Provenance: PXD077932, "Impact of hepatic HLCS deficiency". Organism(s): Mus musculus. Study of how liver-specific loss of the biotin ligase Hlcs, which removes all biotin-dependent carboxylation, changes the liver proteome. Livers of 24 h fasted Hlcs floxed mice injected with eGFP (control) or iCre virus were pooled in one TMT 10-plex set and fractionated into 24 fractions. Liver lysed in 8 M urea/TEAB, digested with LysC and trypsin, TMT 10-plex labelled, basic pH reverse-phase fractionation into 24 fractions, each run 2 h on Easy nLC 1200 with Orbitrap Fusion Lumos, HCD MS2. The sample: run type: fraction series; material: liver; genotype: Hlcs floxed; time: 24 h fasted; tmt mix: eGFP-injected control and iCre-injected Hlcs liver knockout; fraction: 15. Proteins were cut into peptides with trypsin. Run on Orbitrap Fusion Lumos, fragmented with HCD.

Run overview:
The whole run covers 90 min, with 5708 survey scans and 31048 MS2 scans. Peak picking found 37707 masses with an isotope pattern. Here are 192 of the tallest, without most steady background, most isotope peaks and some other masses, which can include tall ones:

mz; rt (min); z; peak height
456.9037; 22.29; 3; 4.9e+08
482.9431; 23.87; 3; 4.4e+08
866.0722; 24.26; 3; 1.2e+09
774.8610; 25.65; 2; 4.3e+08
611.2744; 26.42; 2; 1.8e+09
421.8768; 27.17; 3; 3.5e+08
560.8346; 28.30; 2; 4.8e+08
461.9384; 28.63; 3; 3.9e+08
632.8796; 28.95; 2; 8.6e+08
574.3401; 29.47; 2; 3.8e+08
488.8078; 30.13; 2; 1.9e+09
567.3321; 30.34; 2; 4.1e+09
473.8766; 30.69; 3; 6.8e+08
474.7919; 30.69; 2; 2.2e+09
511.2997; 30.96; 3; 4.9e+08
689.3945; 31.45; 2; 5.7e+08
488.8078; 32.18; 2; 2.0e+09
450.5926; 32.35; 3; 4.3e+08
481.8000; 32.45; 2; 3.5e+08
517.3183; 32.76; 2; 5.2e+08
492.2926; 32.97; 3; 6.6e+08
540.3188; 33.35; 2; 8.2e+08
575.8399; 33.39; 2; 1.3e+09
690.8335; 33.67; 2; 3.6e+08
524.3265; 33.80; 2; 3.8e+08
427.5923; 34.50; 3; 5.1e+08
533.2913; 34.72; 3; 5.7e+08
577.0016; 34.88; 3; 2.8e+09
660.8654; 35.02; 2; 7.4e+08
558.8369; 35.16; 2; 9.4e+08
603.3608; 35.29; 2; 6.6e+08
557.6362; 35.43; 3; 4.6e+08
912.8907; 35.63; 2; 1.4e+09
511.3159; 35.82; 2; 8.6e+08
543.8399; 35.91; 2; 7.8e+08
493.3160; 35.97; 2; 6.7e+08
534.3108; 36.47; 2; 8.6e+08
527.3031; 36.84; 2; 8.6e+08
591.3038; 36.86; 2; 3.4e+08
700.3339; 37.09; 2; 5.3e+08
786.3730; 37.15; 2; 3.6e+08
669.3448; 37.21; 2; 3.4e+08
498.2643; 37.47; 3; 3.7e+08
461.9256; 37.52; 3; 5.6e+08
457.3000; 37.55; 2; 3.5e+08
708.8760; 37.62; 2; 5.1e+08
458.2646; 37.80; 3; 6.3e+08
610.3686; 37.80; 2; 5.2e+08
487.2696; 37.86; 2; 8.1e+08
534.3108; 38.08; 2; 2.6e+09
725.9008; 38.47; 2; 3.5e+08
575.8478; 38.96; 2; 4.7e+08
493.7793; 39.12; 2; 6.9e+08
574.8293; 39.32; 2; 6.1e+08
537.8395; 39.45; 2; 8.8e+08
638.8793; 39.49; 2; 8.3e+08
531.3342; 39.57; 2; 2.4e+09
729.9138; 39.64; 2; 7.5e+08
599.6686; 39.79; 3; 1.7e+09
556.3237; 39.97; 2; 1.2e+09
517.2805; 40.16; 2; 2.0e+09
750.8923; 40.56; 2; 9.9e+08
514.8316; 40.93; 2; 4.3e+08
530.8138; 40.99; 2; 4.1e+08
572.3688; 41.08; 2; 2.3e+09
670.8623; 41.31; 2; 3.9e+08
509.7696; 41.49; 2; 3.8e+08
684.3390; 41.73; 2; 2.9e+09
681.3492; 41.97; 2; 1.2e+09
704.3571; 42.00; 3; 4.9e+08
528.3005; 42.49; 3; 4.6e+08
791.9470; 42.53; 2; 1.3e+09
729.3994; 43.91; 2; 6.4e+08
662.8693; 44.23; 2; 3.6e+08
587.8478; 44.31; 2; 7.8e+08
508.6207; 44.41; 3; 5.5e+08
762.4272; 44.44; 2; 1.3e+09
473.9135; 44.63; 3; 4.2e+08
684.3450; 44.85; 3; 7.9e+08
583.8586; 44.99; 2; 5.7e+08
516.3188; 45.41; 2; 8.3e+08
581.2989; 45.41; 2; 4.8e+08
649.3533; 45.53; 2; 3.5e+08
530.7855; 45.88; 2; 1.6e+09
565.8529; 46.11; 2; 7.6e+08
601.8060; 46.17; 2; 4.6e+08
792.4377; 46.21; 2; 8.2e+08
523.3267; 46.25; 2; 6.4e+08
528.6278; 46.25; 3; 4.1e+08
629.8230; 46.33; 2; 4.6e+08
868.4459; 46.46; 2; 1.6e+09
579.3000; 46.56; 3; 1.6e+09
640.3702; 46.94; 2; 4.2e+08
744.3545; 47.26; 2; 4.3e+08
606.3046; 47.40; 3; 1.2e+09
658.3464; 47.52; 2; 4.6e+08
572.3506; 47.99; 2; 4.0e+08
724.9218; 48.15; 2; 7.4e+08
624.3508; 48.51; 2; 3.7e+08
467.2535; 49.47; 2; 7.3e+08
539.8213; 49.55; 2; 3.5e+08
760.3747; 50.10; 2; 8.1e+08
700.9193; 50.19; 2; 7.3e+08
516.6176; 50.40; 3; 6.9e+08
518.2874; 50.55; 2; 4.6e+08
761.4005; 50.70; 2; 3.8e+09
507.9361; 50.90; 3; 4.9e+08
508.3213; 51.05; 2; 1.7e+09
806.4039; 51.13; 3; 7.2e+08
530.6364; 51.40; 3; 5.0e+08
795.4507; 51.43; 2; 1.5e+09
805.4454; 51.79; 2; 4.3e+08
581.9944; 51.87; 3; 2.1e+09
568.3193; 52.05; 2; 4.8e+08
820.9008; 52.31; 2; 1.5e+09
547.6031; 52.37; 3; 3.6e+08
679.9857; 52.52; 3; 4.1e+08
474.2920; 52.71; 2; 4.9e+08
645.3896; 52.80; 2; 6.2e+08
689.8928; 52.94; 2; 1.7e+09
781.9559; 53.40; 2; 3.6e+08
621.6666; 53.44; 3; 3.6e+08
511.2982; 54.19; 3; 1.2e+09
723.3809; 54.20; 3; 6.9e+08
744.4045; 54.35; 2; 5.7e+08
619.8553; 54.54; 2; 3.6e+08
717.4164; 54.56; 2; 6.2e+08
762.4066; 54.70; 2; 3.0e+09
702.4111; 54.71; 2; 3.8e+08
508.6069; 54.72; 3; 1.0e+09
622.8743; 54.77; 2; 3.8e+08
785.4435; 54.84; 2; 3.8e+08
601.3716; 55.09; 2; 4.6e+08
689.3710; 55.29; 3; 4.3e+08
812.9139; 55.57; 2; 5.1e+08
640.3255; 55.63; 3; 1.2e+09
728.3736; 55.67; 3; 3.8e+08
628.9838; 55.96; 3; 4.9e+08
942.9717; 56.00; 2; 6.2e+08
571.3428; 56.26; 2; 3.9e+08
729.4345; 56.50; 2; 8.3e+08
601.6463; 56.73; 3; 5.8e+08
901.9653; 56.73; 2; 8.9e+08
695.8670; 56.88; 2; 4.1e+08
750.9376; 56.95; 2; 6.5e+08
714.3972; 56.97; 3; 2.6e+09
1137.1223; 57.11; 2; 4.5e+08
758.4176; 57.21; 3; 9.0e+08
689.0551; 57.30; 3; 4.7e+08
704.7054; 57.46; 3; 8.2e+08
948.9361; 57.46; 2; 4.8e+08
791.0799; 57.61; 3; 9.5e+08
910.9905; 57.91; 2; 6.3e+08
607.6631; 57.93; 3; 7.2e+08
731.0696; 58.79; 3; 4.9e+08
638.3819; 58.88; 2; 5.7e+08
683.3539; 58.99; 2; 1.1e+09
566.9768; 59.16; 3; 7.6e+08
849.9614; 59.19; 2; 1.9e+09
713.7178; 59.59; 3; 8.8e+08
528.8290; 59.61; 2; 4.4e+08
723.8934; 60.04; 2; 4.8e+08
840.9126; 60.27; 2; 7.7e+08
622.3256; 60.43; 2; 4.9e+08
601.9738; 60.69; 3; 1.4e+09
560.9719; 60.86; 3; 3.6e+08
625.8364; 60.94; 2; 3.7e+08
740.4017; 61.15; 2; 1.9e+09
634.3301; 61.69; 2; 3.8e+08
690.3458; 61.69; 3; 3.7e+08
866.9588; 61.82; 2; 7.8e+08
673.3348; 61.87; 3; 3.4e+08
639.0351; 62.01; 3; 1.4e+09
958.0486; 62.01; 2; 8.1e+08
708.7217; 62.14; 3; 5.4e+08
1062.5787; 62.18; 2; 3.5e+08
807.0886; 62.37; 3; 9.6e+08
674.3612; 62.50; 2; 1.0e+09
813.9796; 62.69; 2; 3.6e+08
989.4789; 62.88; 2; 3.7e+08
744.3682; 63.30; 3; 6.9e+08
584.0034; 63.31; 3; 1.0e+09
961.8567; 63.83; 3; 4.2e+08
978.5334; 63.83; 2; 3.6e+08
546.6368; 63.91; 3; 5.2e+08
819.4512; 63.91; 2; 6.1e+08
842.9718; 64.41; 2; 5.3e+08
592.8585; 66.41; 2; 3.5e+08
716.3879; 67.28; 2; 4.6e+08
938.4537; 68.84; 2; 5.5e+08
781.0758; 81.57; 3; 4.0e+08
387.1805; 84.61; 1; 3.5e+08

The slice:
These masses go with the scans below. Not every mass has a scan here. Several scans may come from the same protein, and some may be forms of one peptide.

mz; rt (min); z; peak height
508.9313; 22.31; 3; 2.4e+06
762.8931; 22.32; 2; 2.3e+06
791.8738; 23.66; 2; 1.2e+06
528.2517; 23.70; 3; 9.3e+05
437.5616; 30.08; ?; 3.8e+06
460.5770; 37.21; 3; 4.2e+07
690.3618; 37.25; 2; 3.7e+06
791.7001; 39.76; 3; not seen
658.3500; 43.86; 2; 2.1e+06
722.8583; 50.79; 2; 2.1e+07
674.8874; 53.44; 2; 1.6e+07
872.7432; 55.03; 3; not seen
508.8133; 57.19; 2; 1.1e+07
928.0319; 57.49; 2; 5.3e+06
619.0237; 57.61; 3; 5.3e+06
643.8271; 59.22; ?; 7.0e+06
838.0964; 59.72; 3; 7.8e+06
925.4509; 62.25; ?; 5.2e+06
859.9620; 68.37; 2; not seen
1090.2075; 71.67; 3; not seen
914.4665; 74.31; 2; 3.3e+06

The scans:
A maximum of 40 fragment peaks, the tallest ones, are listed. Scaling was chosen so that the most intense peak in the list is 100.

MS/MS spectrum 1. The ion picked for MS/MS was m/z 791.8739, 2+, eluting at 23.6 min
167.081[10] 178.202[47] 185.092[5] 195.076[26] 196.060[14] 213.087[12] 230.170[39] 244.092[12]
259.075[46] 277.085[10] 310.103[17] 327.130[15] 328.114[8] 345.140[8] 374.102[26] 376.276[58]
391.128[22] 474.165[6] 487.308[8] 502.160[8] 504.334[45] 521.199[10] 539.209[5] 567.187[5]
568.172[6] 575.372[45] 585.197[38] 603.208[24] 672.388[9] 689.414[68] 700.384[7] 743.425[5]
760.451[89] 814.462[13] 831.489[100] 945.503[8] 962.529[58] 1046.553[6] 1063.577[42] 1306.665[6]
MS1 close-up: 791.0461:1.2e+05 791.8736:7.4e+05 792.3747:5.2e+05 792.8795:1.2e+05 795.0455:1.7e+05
Peptide call: EM(ox)DQTMAANAQK(tmt) - 0.99
Protein: UMP-CMP kinase (Cmpk1, Q9DBP5)
Matched peaks: 376.276 -> y1+, 504.334 -> y2+, 575.372 -> y3+, 689.414 -> y4+, 760.451 -> y5+, 831.489 -> y6+, 962.529 -> y7+, 1063.577 -> y8+, 1306.665 -> y10+, 277.085 -> b2+, 487.308 -> y2-NH3+, 672.388 -> y4-NH3+, 743.425 -> y5-NH3+, 814.462 -> y6-NH3+, 945.503 -> y7-NH3+, 1046.553 -> y8-NH3+, 213.087 -> b2-CH4SO+, 259.075 -> b2-H2O+, 328.114 -> b3-CH4SO+, 374.102 -> b3-H2O+, 502.160 -> b4-H2O+, 603.208 -> b5-H2O+, 244.092 -> DQ internal, 327.130 -> DQT-H2O internal, 345.140 -> DQT internal, 391.128 -> M(ox)DQ internal, 230.170 -> cleaved tag

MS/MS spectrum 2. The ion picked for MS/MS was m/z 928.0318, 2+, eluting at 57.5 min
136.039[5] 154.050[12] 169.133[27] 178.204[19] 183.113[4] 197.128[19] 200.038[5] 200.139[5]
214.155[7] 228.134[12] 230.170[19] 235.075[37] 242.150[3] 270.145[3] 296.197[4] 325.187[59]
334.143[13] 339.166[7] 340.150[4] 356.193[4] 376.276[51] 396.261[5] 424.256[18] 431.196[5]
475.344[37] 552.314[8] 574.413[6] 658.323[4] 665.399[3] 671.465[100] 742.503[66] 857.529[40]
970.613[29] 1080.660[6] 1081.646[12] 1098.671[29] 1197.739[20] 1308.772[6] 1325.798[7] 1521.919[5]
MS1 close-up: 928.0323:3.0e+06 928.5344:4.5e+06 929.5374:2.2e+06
Peptide call: SM(ox)VPVQVQLDAPVVK(tmt) - 0.99
Protein: Regulator of chromosome condensation (Rcc1, Q8VE37)
Matched peaks: 376.276 -> y1+, 475.344 -> y2+, 574.413 -> y3+, 671.465 -> y4+, 742.503 -> y5+, 857.529 -> y6+, 970.613 -> y7+, 1098.671 -> y8+, 1197.739 -> y9+, 1325.798 -> y10+, 1521.919 -> y12+, 235.075 -> b2+, 334.143 -> b3+, 431.196 -> b4+, 658.323 -> b6+, 1080.660 -> y8-H2O+, 1081.646 -> y8-NH3+, 1308.772 -> y10-NH3+, 270.145 -> b3-CH4SO+, 169.133 -> VP-CO internal, 197.128 -> VP internal, 200.139 -> VQ-CO internal, 214.155 -> QL-CO internal, 228.134 -> VQ internal, 242.150 -> QL internal, 296.197 -> VPV internal, 325.187 -> PVQ internal, 356.193 -> QVQ internal, 424.256 -> VPVQ internal, 552.314 -> PVQVQ internal, 665.399 -> PVQVQL internal, 230.170 -> cleaved tag

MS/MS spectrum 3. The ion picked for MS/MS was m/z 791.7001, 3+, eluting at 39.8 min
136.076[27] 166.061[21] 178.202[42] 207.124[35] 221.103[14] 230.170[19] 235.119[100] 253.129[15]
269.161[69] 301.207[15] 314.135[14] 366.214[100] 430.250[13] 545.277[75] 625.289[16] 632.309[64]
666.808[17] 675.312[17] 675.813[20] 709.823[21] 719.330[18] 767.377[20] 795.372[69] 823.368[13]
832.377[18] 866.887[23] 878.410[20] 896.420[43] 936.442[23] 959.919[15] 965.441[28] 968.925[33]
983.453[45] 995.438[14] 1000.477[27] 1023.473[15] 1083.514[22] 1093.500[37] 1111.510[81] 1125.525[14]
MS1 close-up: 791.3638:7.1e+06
Peptide call: (tmt)-AEDSYTSQHTSPESEGAPHL at M+1 - 0.99
Protein: Epidermal growth factor receptor kinase substrate 8-like protein 2 (Eps8l2, Q99K30)
Matched peaks: 269.161 -> y2+, 366.214 -> y3+, 936.442 -> y9+, 1023.473 -> y10+, 301.207 -> b1+, 430.250 -> b2+, 545.277 -> b3+, 632.309 -> b4+, 795.372 -> b5+, 896.420 -> b6+, 983.453 -> b7+, 1111.510 -> b8+, 675.312 -> b10++, 878.410 -> b6-H2O+, 965.441 -> b7-H2O+, 1093.500 -> b8-H2O+, 709.823 -> b11-H2O++, 823.368 -> b13-NH3++, 959.919 -> b16-NH3++, 995.438 -> b17-NH3++, 767.377 -> a5+, 1083.514 -> a8+, 207.124 -> PH-CO internal, 235.119 -> PH internal, 314.135 -> SPE internal, 136.076 -> Imm-Y, 230.170 -> cleaved tag, 675.813 -> b10++ M+1

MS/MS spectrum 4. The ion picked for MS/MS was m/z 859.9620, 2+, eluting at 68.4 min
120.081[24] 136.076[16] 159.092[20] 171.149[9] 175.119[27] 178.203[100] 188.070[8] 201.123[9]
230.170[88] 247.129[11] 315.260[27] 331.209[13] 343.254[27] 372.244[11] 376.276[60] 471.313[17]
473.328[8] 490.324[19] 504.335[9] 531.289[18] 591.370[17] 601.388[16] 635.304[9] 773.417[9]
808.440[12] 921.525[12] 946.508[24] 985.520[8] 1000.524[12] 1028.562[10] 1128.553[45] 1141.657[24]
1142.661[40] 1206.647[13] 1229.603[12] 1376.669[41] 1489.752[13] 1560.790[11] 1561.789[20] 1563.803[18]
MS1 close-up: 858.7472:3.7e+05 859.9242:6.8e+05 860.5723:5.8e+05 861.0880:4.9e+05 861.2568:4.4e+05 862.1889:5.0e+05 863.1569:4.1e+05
Peptide call: (tmt)-IFTPEELEAEVGR - 0.99
Protein: Heat shock 70 kDa protein 13 (Hspa13, Q8BM72)
Matched peaks: 175.119 -> y1+, 331.209 -> y3+, 531.289 -> y5+, 773.417 -> y7+, 1128.553 -> y10+, 1229.603 -> y11+, 1376.669 -> y12+, 343.254 -> b1+, 490.324 -> b2+, 591.370 -> b3+, 946.508 -> b6+, 315.260 -> a1+, 120.081 -> Imm-F, 230.170 -> cleaved tag

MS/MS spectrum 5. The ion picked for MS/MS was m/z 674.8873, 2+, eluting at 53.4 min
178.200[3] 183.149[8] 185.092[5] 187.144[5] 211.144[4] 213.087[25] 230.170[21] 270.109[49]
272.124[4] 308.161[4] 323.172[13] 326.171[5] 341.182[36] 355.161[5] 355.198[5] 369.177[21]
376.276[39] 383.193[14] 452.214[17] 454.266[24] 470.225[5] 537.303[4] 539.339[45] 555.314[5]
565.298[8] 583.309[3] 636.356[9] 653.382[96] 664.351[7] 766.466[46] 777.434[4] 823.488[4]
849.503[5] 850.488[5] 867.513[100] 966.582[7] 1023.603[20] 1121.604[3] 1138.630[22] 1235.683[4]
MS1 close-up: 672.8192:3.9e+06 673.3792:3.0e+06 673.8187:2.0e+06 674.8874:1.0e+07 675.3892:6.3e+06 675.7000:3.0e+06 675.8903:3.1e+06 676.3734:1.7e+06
Peptide call: LPDGVTINYK(tmt) - 0.99
Protein: Integrin beta-1 (Itgb1, P09055)
Matched peaks: 376.276 -> y1+, 539.339 -> y2+, 653.382 -> y3+, 766.466 -> y4+, 867.513 -> y5+, 966.582 -> y6+, 1023.603 -> y7+, 1138.630 -> y8+, 1235.683 -> y9+, 211.144 -> b2+, 326.171 -> b3+, 383.193 -> b4+, 583.309 -> b6+, 636.356 -> y3-NH3+, 849.503 -> y5-H2O+, 850.488 -> y5-NH3+, 1121.604 -> y8-NH3+, 308.161 -> b3-H2O+, 565.298 -> b6-H2O+, 183.149 -> a2+, 355.198 -> a4+, 555.314 -> a6+, 185.092 -> PD-CO internal, 213.087 -> PD internal, 270.109 -> PDG internal, 272.124 -> DGV internal, 369.177 -> PDGV internal, 470.225 -> PDGVT internal, 230.170 -> cleaved tag

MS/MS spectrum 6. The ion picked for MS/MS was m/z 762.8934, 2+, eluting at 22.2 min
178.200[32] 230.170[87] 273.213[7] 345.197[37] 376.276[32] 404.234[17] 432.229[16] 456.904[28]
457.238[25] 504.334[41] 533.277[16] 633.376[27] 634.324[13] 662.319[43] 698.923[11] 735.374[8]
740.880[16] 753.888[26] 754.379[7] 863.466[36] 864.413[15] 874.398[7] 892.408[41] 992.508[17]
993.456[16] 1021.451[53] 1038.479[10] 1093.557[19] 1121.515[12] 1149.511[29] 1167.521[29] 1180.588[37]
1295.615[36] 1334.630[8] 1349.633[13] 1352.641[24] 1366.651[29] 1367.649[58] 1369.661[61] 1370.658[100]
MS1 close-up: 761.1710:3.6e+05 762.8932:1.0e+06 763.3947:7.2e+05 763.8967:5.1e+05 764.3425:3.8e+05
Peptide call: (tmt)-DSTETEEQK(tmt) - 0.99
Protein: Protein PRRC2C (Prrc2c, Q3TLH4)
Matched peaks: 376.276 -> y1+, 504.334 -> y2+, 633.376 -> y3+, 863.466 -> y5+, 992.508 -> y6+, 1093.557 -> y7+, 1180.588 -> y8+, 345.197 -> b1+, 432.229 -> b2+, 533.277 -> b3+, 662.319 -> b4+, 892.408 -> b6+, 1021.451 -> b7+, 1149.511 -> b8+, 874.398 -> b6-H2O+, 404.234 -> a2+, 634.324 -> a4+, 864.413 -> a6+, 993.456 -> a7+, 1121.515 -> a8+, 753.888 -> p-H2O++, 754.379 -> p-NH3++, 230.170 -> cleaved tag

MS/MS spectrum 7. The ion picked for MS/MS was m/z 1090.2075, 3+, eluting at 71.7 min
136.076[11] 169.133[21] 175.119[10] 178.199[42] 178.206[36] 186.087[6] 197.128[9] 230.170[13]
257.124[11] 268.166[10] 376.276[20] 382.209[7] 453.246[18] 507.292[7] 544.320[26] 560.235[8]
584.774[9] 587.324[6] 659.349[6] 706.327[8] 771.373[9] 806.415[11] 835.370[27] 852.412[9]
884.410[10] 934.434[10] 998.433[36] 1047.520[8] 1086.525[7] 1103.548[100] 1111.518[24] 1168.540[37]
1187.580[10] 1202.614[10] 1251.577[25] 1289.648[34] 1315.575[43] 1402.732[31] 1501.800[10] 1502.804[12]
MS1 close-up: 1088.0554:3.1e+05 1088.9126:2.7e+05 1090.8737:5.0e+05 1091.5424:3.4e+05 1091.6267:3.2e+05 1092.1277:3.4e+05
Peptide call: (tmt)-EM(ox)AEEYLGM(ox)PVANAVISVPAEFDLQQR - 0.99
Protein: Heat shock 70 kDa protein 13 (Hspa13, Q8BM72)
Matched peaks: 175.119 -> y1+, 544.320 -> y4+, 659.349 -> y5+, 806.415 -> y6+, 1103.548 -> y9+, 1202.614 -> y10+, 1289.648 -> y11+, 1402.732 -> y12+, 1501.800 -> y13+, 706.327 -> b4+, 835.370 -> b5+, 998.433 -> b6+, 1111.518 -> b7+, 1168.540 -> b8+, 1315.575 -> b9+, 1086.525 -> y9-NH3+, 771.373 -> b5-CH4SO+, 934.434 -> b6-CH4SO+, 1047.520 -> b7-CH4SO+, 1251.577 -> b9-CH4SO+, 169.133 -> PV-CO internal, 186.087 -> AN internal, 197.128 -> PV internal, 257.124 -> QQ internal, 268.166 -> PVA internal, 382.209 -> PVAN internal, 453.246 -> PVANA internal, 560.235 -> PAEFD internal, 136.076 -> Imm-Y, 230.170 -> cleaved tag, 1502.804 -> y13+ M+1

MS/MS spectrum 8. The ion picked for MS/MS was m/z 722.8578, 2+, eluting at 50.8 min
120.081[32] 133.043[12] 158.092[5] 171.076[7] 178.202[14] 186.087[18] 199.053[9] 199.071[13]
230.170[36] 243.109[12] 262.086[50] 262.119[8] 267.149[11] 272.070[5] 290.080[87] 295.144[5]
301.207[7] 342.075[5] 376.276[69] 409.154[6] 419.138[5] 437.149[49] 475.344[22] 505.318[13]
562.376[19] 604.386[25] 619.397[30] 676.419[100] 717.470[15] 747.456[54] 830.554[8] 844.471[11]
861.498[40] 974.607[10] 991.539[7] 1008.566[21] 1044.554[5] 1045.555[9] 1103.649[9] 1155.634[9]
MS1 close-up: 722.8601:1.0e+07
Peptide call: C(cam)EFFNAGGSVK(tmt) - 0.99
Protein: Cystathionine beta-synthase (Cbs, Q91WT9)
Matched peaks: 376.276 -> y1+, 475.344 -> y2+, 562.376 -> y3+, 619.397 -> y4+, 676.419 -> y5+, 747.456 -> y6+, 861.498 -> y7+, 1008.566 -> y8+, 1155.634 -> y9+, 290.080 -> b2+, 437.149 -> b3+, 844.471 -> y7-NH3+, 991.539 -> y8-NH3+, 272.070 -> b2-H2O+, 419.138 -> b3-H2O+, 133.043 -> a1+, 262.086 -> a2+, 409.154 -> a3+, 158.092 -> NA-CO internal, 186.087 -> NA internal, 243.109 -> NAG internal, 262.119 -> FN internal, 267.149 -> FF-CO internal, 295.144 -> FF internal, 120.081 -> Imm-F, 230.170 -> cleaved tag

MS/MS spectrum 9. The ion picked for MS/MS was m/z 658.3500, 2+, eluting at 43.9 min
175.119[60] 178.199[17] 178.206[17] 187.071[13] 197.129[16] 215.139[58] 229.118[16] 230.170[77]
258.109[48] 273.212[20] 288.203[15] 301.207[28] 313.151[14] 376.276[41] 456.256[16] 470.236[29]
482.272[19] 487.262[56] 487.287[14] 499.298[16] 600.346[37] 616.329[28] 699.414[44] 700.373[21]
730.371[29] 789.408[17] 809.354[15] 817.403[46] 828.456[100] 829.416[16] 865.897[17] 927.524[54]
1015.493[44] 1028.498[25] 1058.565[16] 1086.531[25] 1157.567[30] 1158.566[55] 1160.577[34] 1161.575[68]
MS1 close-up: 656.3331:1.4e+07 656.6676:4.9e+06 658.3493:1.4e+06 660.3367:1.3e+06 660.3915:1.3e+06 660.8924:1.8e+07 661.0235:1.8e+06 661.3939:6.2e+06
Peptide call: (tmt)-AWENSPNLR - 0.99
Protein: Protein PRRC2C (Prrc2c, Q3TLH4)
Matched peaks: 175.119 -> y1+, 288.203 -> y2+, 499.298 -> y4+, 700.373 -> y6+, 829.416 -> y7+, 1015.493 -> y8+, 301.207 -> b1+, 487.287 -> b2+, 616.329 -> b3+, 730.371 -> b4+, 817.403 -> b5+, 1028.498 -> b7+, 482.272 -> y4-NH3+, 273.212 -> a1+, 789.408 -> a5+, 230.170 -> cleaved tag

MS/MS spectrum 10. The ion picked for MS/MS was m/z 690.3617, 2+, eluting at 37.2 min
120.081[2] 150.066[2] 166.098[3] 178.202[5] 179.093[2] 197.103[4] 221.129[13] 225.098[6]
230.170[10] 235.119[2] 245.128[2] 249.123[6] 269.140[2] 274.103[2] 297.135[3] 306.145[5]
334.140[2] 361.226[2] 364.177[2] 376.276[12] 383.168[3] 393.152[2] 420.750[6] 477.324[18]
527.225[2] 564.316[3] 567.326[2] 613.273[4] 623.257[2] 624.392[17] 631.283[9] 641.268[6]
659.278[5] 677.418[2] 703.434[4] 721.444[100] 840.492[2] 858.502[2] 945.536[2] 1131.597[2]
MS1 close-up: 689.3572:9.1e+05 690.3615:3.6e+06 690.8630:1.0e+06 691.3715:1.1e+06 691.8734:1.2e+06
Peptide call: TFGESHPFTK(tmt) - 0.99
Protein: Leukotriene A-4 hydrolase (Lta4h, P24527)
Matched peaks: 376.276 -> y1+, 477.324 -> y2+, 624.392 -> y3+, 721.444 -> y4+, 858.502 -> y5+, 945.536 -> y6+, 1131.597 -> y8+, 249.123 -> b2+, 306.145 -> b3+, 659.278 -> b6+, 703.434 -> y4-H2O+, 840.492 -> y5-H2O+, 420.750 -> y5-H2O++, 641.268 -> b6-H2O+, 221.129 -> a2+, 631.283 -> a6+, 197.103 -> SH-CO internal, 225.098 -> SH internal, 235.119 -> HP internal, 245.128 -> PF internal, 274.103 -> GES internal, 334.140 -> FGE internal, 120.081 -> Imm-F, 230.170 -> cleaved tag

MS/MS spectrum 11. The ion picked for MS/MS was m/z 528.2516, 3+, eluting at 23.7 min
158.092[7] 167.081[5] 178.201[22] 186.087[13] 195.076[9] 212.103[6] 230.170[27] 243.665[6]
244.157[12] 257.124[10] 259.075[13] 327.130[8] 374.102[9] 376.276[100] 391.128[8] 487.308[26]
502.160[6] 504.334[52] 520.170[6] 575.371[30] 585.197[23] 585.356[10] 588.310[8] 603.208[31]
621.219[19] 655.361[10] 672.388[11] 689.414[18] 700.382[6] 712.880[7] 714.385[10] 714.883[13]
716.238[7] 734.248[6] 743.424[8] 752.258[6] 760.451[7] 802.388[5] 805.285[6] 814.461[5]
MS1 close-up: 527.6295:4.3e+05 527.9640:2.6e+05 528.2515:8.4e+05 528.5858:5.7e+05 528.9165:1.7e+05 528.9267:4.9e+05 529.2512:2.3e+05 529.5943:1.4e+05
The same neutral mass as scan 1, at another charge and at about the same time. The peaks in common include scan 1's y1+, y2+, y3+, y4+ and y5+.
Peptide call: EM(ox)DQTMAANAQK(tmt) - 0.99
Protein: UMP-CMP kinase (Cmpk1, Q9DBP5)
Matched peaks: 376.276 -> y1+, 504.334 -> y2+, 575.371 -> y3+, 689.414 -> y4+, 760.451 -> y5+, 520.170 -> b4+, 621.219 -> b5+, 752.258 -> b6+, 487.308 -> y2-NH3+, 244.157 -> y2-NH3++, 672.388 -> y4-NH3+, 743.424 -> y5-NH3+, 814.461 -> y6-NH3+, 259.075 -> b2-H2O+, 374.102 -> b3-H2O+, 502.160 -> b4-H2O+, 603.208 -> b5-H2O+, 734.248 -> b6-H2O+, 805.285 -> b7-H2O+, 158.092 -> AN-CO internal, 186.087 -> AN internal, 257.124 -> AAN internal, 391.128 -> M(ox)DQ internal, 230.170 -> cleaved tag

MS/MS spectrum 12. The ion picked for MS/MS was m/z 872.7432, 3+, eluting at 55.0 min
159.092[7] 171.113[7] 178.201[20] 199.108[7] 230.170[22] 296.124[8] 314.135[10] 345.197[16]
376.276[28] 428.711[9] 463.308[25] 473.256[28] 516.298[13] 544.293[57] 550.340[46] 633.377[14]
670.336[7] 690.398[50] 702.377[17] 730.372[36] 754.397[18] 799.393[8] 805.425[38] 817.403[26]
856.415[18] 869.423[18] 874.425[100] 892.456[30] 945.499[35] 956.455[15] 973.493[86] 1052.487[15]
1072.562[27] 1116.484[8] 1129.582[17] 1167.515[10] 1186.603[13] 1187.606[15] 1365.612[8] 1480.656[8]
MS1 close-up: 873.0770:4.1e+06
Peptide call: (tmt)-DQAWSGVVGGPTDC(cam)SN(deam)GM(ox)SSK(tmt) at M+1 - 0.90
Protein: Cystathionine beta-synthase (Cbs, Q91WT9)
Matched peaks: 376.276 -> y1+, 463.308 -> y2+, 550.340 -> y3+, 754.397 -> y5+, 869.423 -> y6+, 956.455 -> y7+, 1116.484 -> y8+, 345.197 -> b1+, 473.256 -> b2+, 544.293 -> b3+, 730.372 -> b4+, 817.403 -> b5+, 874.425 -> b6+, 973.493 -> b7+, 1072.562 -> b8+, 1129.582 -> b9+, 1186.603 -> b10+, 633.377 -> y4-CH4SO+, 690.398 -> y5-CH4SO+, 805.425 -> y6-CH4SO+, 892.456 -> y7-CH4SO+, 1052.487 -> y8-CH4SO+, 1167.515 -> y9-CH4SO+, 1365.612 -> y11-CH4SO+, 799.393 -> b5-H2O+, 856.415 -> b6-H2O+, 516.298 -> a3+, 702.377 -> a4+, 945.499 -> a7+, 171.113 -> PT-CO internal, 199.108 -> PT internal, 296.124 -> PTD-H2O internal, 314.135 -> PTD internal, 159.092 -> Imm-W, 230.170 -> cleaved tag, 1187.606 -> b10+ M+1

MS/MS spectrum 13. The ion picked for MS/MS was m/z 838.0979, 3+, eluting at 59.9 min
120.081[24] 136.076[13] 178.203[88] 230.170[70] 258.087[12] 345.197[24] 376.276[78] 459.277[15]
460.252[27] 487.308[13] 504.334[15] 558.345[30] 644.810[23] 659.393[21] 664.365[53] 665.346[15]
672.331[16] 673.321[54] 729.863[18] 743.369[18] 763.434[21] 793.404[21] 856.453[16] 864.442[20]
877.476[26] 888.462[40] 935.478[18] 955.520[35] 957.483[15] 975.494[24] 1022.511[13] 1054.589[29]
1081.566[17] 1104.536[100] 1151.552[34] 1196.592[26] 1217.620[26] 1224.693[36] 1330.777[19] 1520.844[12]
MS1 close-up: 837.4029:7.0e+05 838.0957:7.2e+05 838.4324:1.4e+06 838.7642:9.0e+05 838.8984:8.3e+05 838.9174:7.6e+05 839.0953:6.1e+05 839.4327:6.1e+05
Peptide call: (tmt)-QTVTGGDSEIVDGFNVC(cam)QK(tmt) - 0.99
Protein: Gamma-butyrobetaine dioxygenase (Bbox1, Q924Y0)
Matched peaks: 376.276 -> y1+, 504.334 -> y2+, 664.365 -> y3+, 763.434 -> y4+, 877.476 -> y5+, 1081.566 -> y7+, 1196.592 -> y8+, 459.277 -> b2+, 558.345 -> b3+, 659.393 -> b4+, 888.462 -> b7+, 975.494 -> b8+, 1104.536 -> b9+, 1217.620 -> b10+, 487.308 -> y2-NH3+, 957.483 -> b8-H2O+, 120.081 -> Imm-F, 230.170 -> cleaved tag

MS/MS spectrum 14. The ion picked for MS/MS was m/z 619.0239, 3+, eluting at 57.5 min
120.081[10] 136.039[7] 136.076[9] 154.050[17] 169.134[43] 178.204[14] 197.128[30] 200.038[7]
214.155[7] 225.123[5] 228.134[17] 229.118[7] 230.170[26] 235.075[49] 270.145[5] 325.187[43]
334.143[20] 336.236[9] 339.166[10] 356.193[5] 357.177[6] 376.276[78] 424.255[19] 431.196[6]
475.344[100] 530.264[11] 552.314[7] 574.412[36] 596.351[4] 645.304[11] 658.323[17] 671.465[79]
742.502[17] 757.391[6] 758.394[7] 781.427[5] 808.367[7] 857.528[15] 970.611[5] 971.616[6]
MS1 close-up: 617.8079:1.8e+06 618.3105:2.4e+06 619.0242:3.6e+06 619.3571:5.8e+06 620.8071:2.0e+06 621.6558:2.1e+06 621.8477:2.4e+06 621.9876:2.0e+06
The same neutral mass as scan 2, in a different charge state and at about the same time. Shared peaks include scan 2's b6+, y1+, y2+, y3+, y4+, y5+, y6+ and y7+.
Peptide call: SM(ox)VPVQVQLDAPVVK(tmt) - 0.99
Protein: Regulator of chromosome condensation (Rcc1, Q8VE37)
Matched peaks: 376.276 -> y1+, 475.344 -> y2+, 574.412 -> y3+, 671.465 -> y4+, 336.236 -> y4++, 742.502 -> y5+, 857.528 -> y6+, 970.611 -> y7+, 235.075 -> b2+, 334.143 -> b3+, 431.196 -> b4+, 530.264 -> b5+, 658.323 -> b6+, 757.391 -> b7+, 270.145 -> b3-CH4SO+, 169.134 -> VP-CO internal, 197.128 -> VP internal, 228.134 -> VQ internal, 229.118 -> LD internal, 325.187 -> PVQ internal, 356.193 -> QVQ internal, 357.177 -> QLD internal, 424.255 -> VPVQ internal, 552.314 -> PVQVQ internal, 230.170 -> cleaved tag

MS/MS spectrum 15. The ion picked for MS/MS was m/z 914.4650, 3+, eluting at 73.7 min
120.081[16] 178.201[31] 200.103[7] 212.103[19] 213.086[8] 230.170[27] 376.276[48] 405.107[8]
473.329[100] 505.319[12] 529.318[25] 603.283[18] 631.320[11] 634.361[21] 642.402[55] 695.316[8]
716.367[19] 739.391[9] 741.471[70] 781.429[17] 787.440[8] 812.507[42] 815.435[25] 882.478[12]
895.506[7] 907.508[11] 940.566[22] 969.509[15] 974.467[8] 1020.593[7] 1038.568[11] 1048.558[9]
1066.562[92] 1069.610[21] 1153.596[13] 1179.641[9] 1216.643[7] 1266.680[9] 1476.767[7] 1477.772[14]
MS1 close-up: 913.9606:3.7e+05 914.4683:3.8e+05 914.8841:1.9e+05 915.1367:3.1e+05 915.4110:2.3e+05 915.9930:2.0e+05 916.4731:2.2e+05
Peptide call: none found

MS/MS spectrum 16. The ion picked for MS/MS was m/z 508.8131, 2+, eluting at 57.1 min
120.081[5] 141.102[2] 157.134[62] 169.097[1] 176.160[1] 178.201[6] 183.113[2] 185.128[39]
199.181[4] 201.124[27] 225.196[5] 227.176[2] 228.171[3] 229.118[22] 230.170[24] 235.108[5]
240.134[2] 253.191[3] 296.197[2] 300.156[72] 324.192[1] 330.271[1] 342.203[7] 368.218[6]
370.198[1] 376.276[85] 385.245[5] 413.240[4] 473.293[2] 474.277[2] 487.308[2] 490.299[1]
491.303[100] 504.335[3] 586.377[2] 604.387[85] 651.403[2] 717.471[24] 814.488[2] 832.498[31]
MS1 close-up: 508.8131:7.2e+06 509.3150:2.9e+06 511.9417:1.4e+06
Peptide call: ALDLLDK(tmt) - 0.98
Protein: Mitogen-activated protein kinase 1 (Mapk1, P63085) (or a close relative)
Matched peaks: 376.276 -> y1+, 491.303 -> y2+, 604.387 -> y3+, 717.471 -> y4+, 832.498 -> y5+, 473.293 -> y6++, 185.128 -> b2+, 300.156 -> b3+, 413.240 -> b4+, 474.277 -> y2-NH3+, 586.377 -> y3-H2O+, 814.488 -> y5-H2O+, 157.134 -> a2+, 385.245 -> a4+, 199.181 -> LL-CO internal, 201.124 -> LD-CO internal, 227.176 -> LL internal, 229.118 -> LD internal, 342.203 -> LDL internal, 230.170 -> cleaved tag

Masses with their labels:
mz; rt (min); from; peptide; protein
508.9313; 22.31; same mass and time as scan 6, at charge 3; (tmt)-DSTETEEQK(tmt); Prrc2c
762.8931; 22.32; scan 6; (tmt)-DSTETEEQK(tmt); Prrc2c
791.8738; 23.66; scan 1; EM(ox)DQTMAANAQK(tmt); Cmpk1
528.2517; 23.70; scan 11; EM(ox)DQTMAANAQK(tmt); Cmpk1
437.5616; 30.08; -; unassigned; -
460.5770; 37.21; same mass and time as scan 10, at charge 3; TFGESHPFTK(tmt); Lta4h
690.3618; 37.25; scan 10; TFGESHPFTK(tmt); Lta4h
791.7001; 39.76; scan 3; (tmt)-AEDSYTSQHTSPESEGAPHL at M+1; Eps8l2
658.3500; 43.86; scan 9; (tmt)-AWENSPNLR; Prrc2c
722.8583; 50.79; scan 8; C(cam)EFFNAGGSVK(tmt); Cbs
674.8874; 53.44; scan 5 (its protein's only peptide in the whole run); LPDGVTINYK(tmt); Itgb1 (rests on one peptide)
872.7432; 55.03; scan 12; (tmt)-DQAWSGVVGGPTDC(cam)SN(deam)GM(ox)SSK(tmt) at M+1; Cbs
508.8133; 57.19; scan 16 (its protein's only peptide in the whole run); ALDLLDK(tmt); Mapk1 (or a close relative) (rests on one peptide)
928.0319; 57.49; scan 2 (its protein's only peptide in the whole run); SM(ox)VPVQVQLDAPVVK(tmt); Rcc1 (rests on one peptide)
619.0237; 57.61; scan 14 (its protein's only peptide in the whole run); SM(ox)VPVQVQLDAPVVK(tmt); Rcc1 (rests on one peptide)
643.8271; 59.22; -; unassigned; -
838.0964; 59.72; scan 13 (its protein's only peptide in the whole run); (tmt)-QTVTGGDSEIVDGFNVC(cam)QK(tmt); Bbox1 (rests on one peptide)
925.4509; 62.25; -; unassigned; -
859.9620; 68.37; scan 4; (tmt)-IFTPEELEAEVGR; Hspa13
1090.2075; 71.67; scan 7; (tmt)-EM(ox)AEEYLGM(ox)PVANAVISVPAEFDLQQR; Hspa13
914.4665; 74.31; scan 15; unassigned; -

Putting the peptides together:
- Scans 4 and 7: 2 peptides of Heat shock 70 kDa protein 13 (Hspa13, Q8BM72). These scans cover residues 106-118 and 157-183 of its 471 residues.
- Scans 6 and 9: 2 peptides of Protein PRRC2C (Prrc2c, Q3TLH4). These scans cover residues 840-848 and 2208-2216 of its 2846 residues.
- Scans 8 and 12: 2 peptides of Cystathionine beta-synthase (Cbs, Q91WT9). These scans cover residues 106-116 and 516-536 of its 561 residues.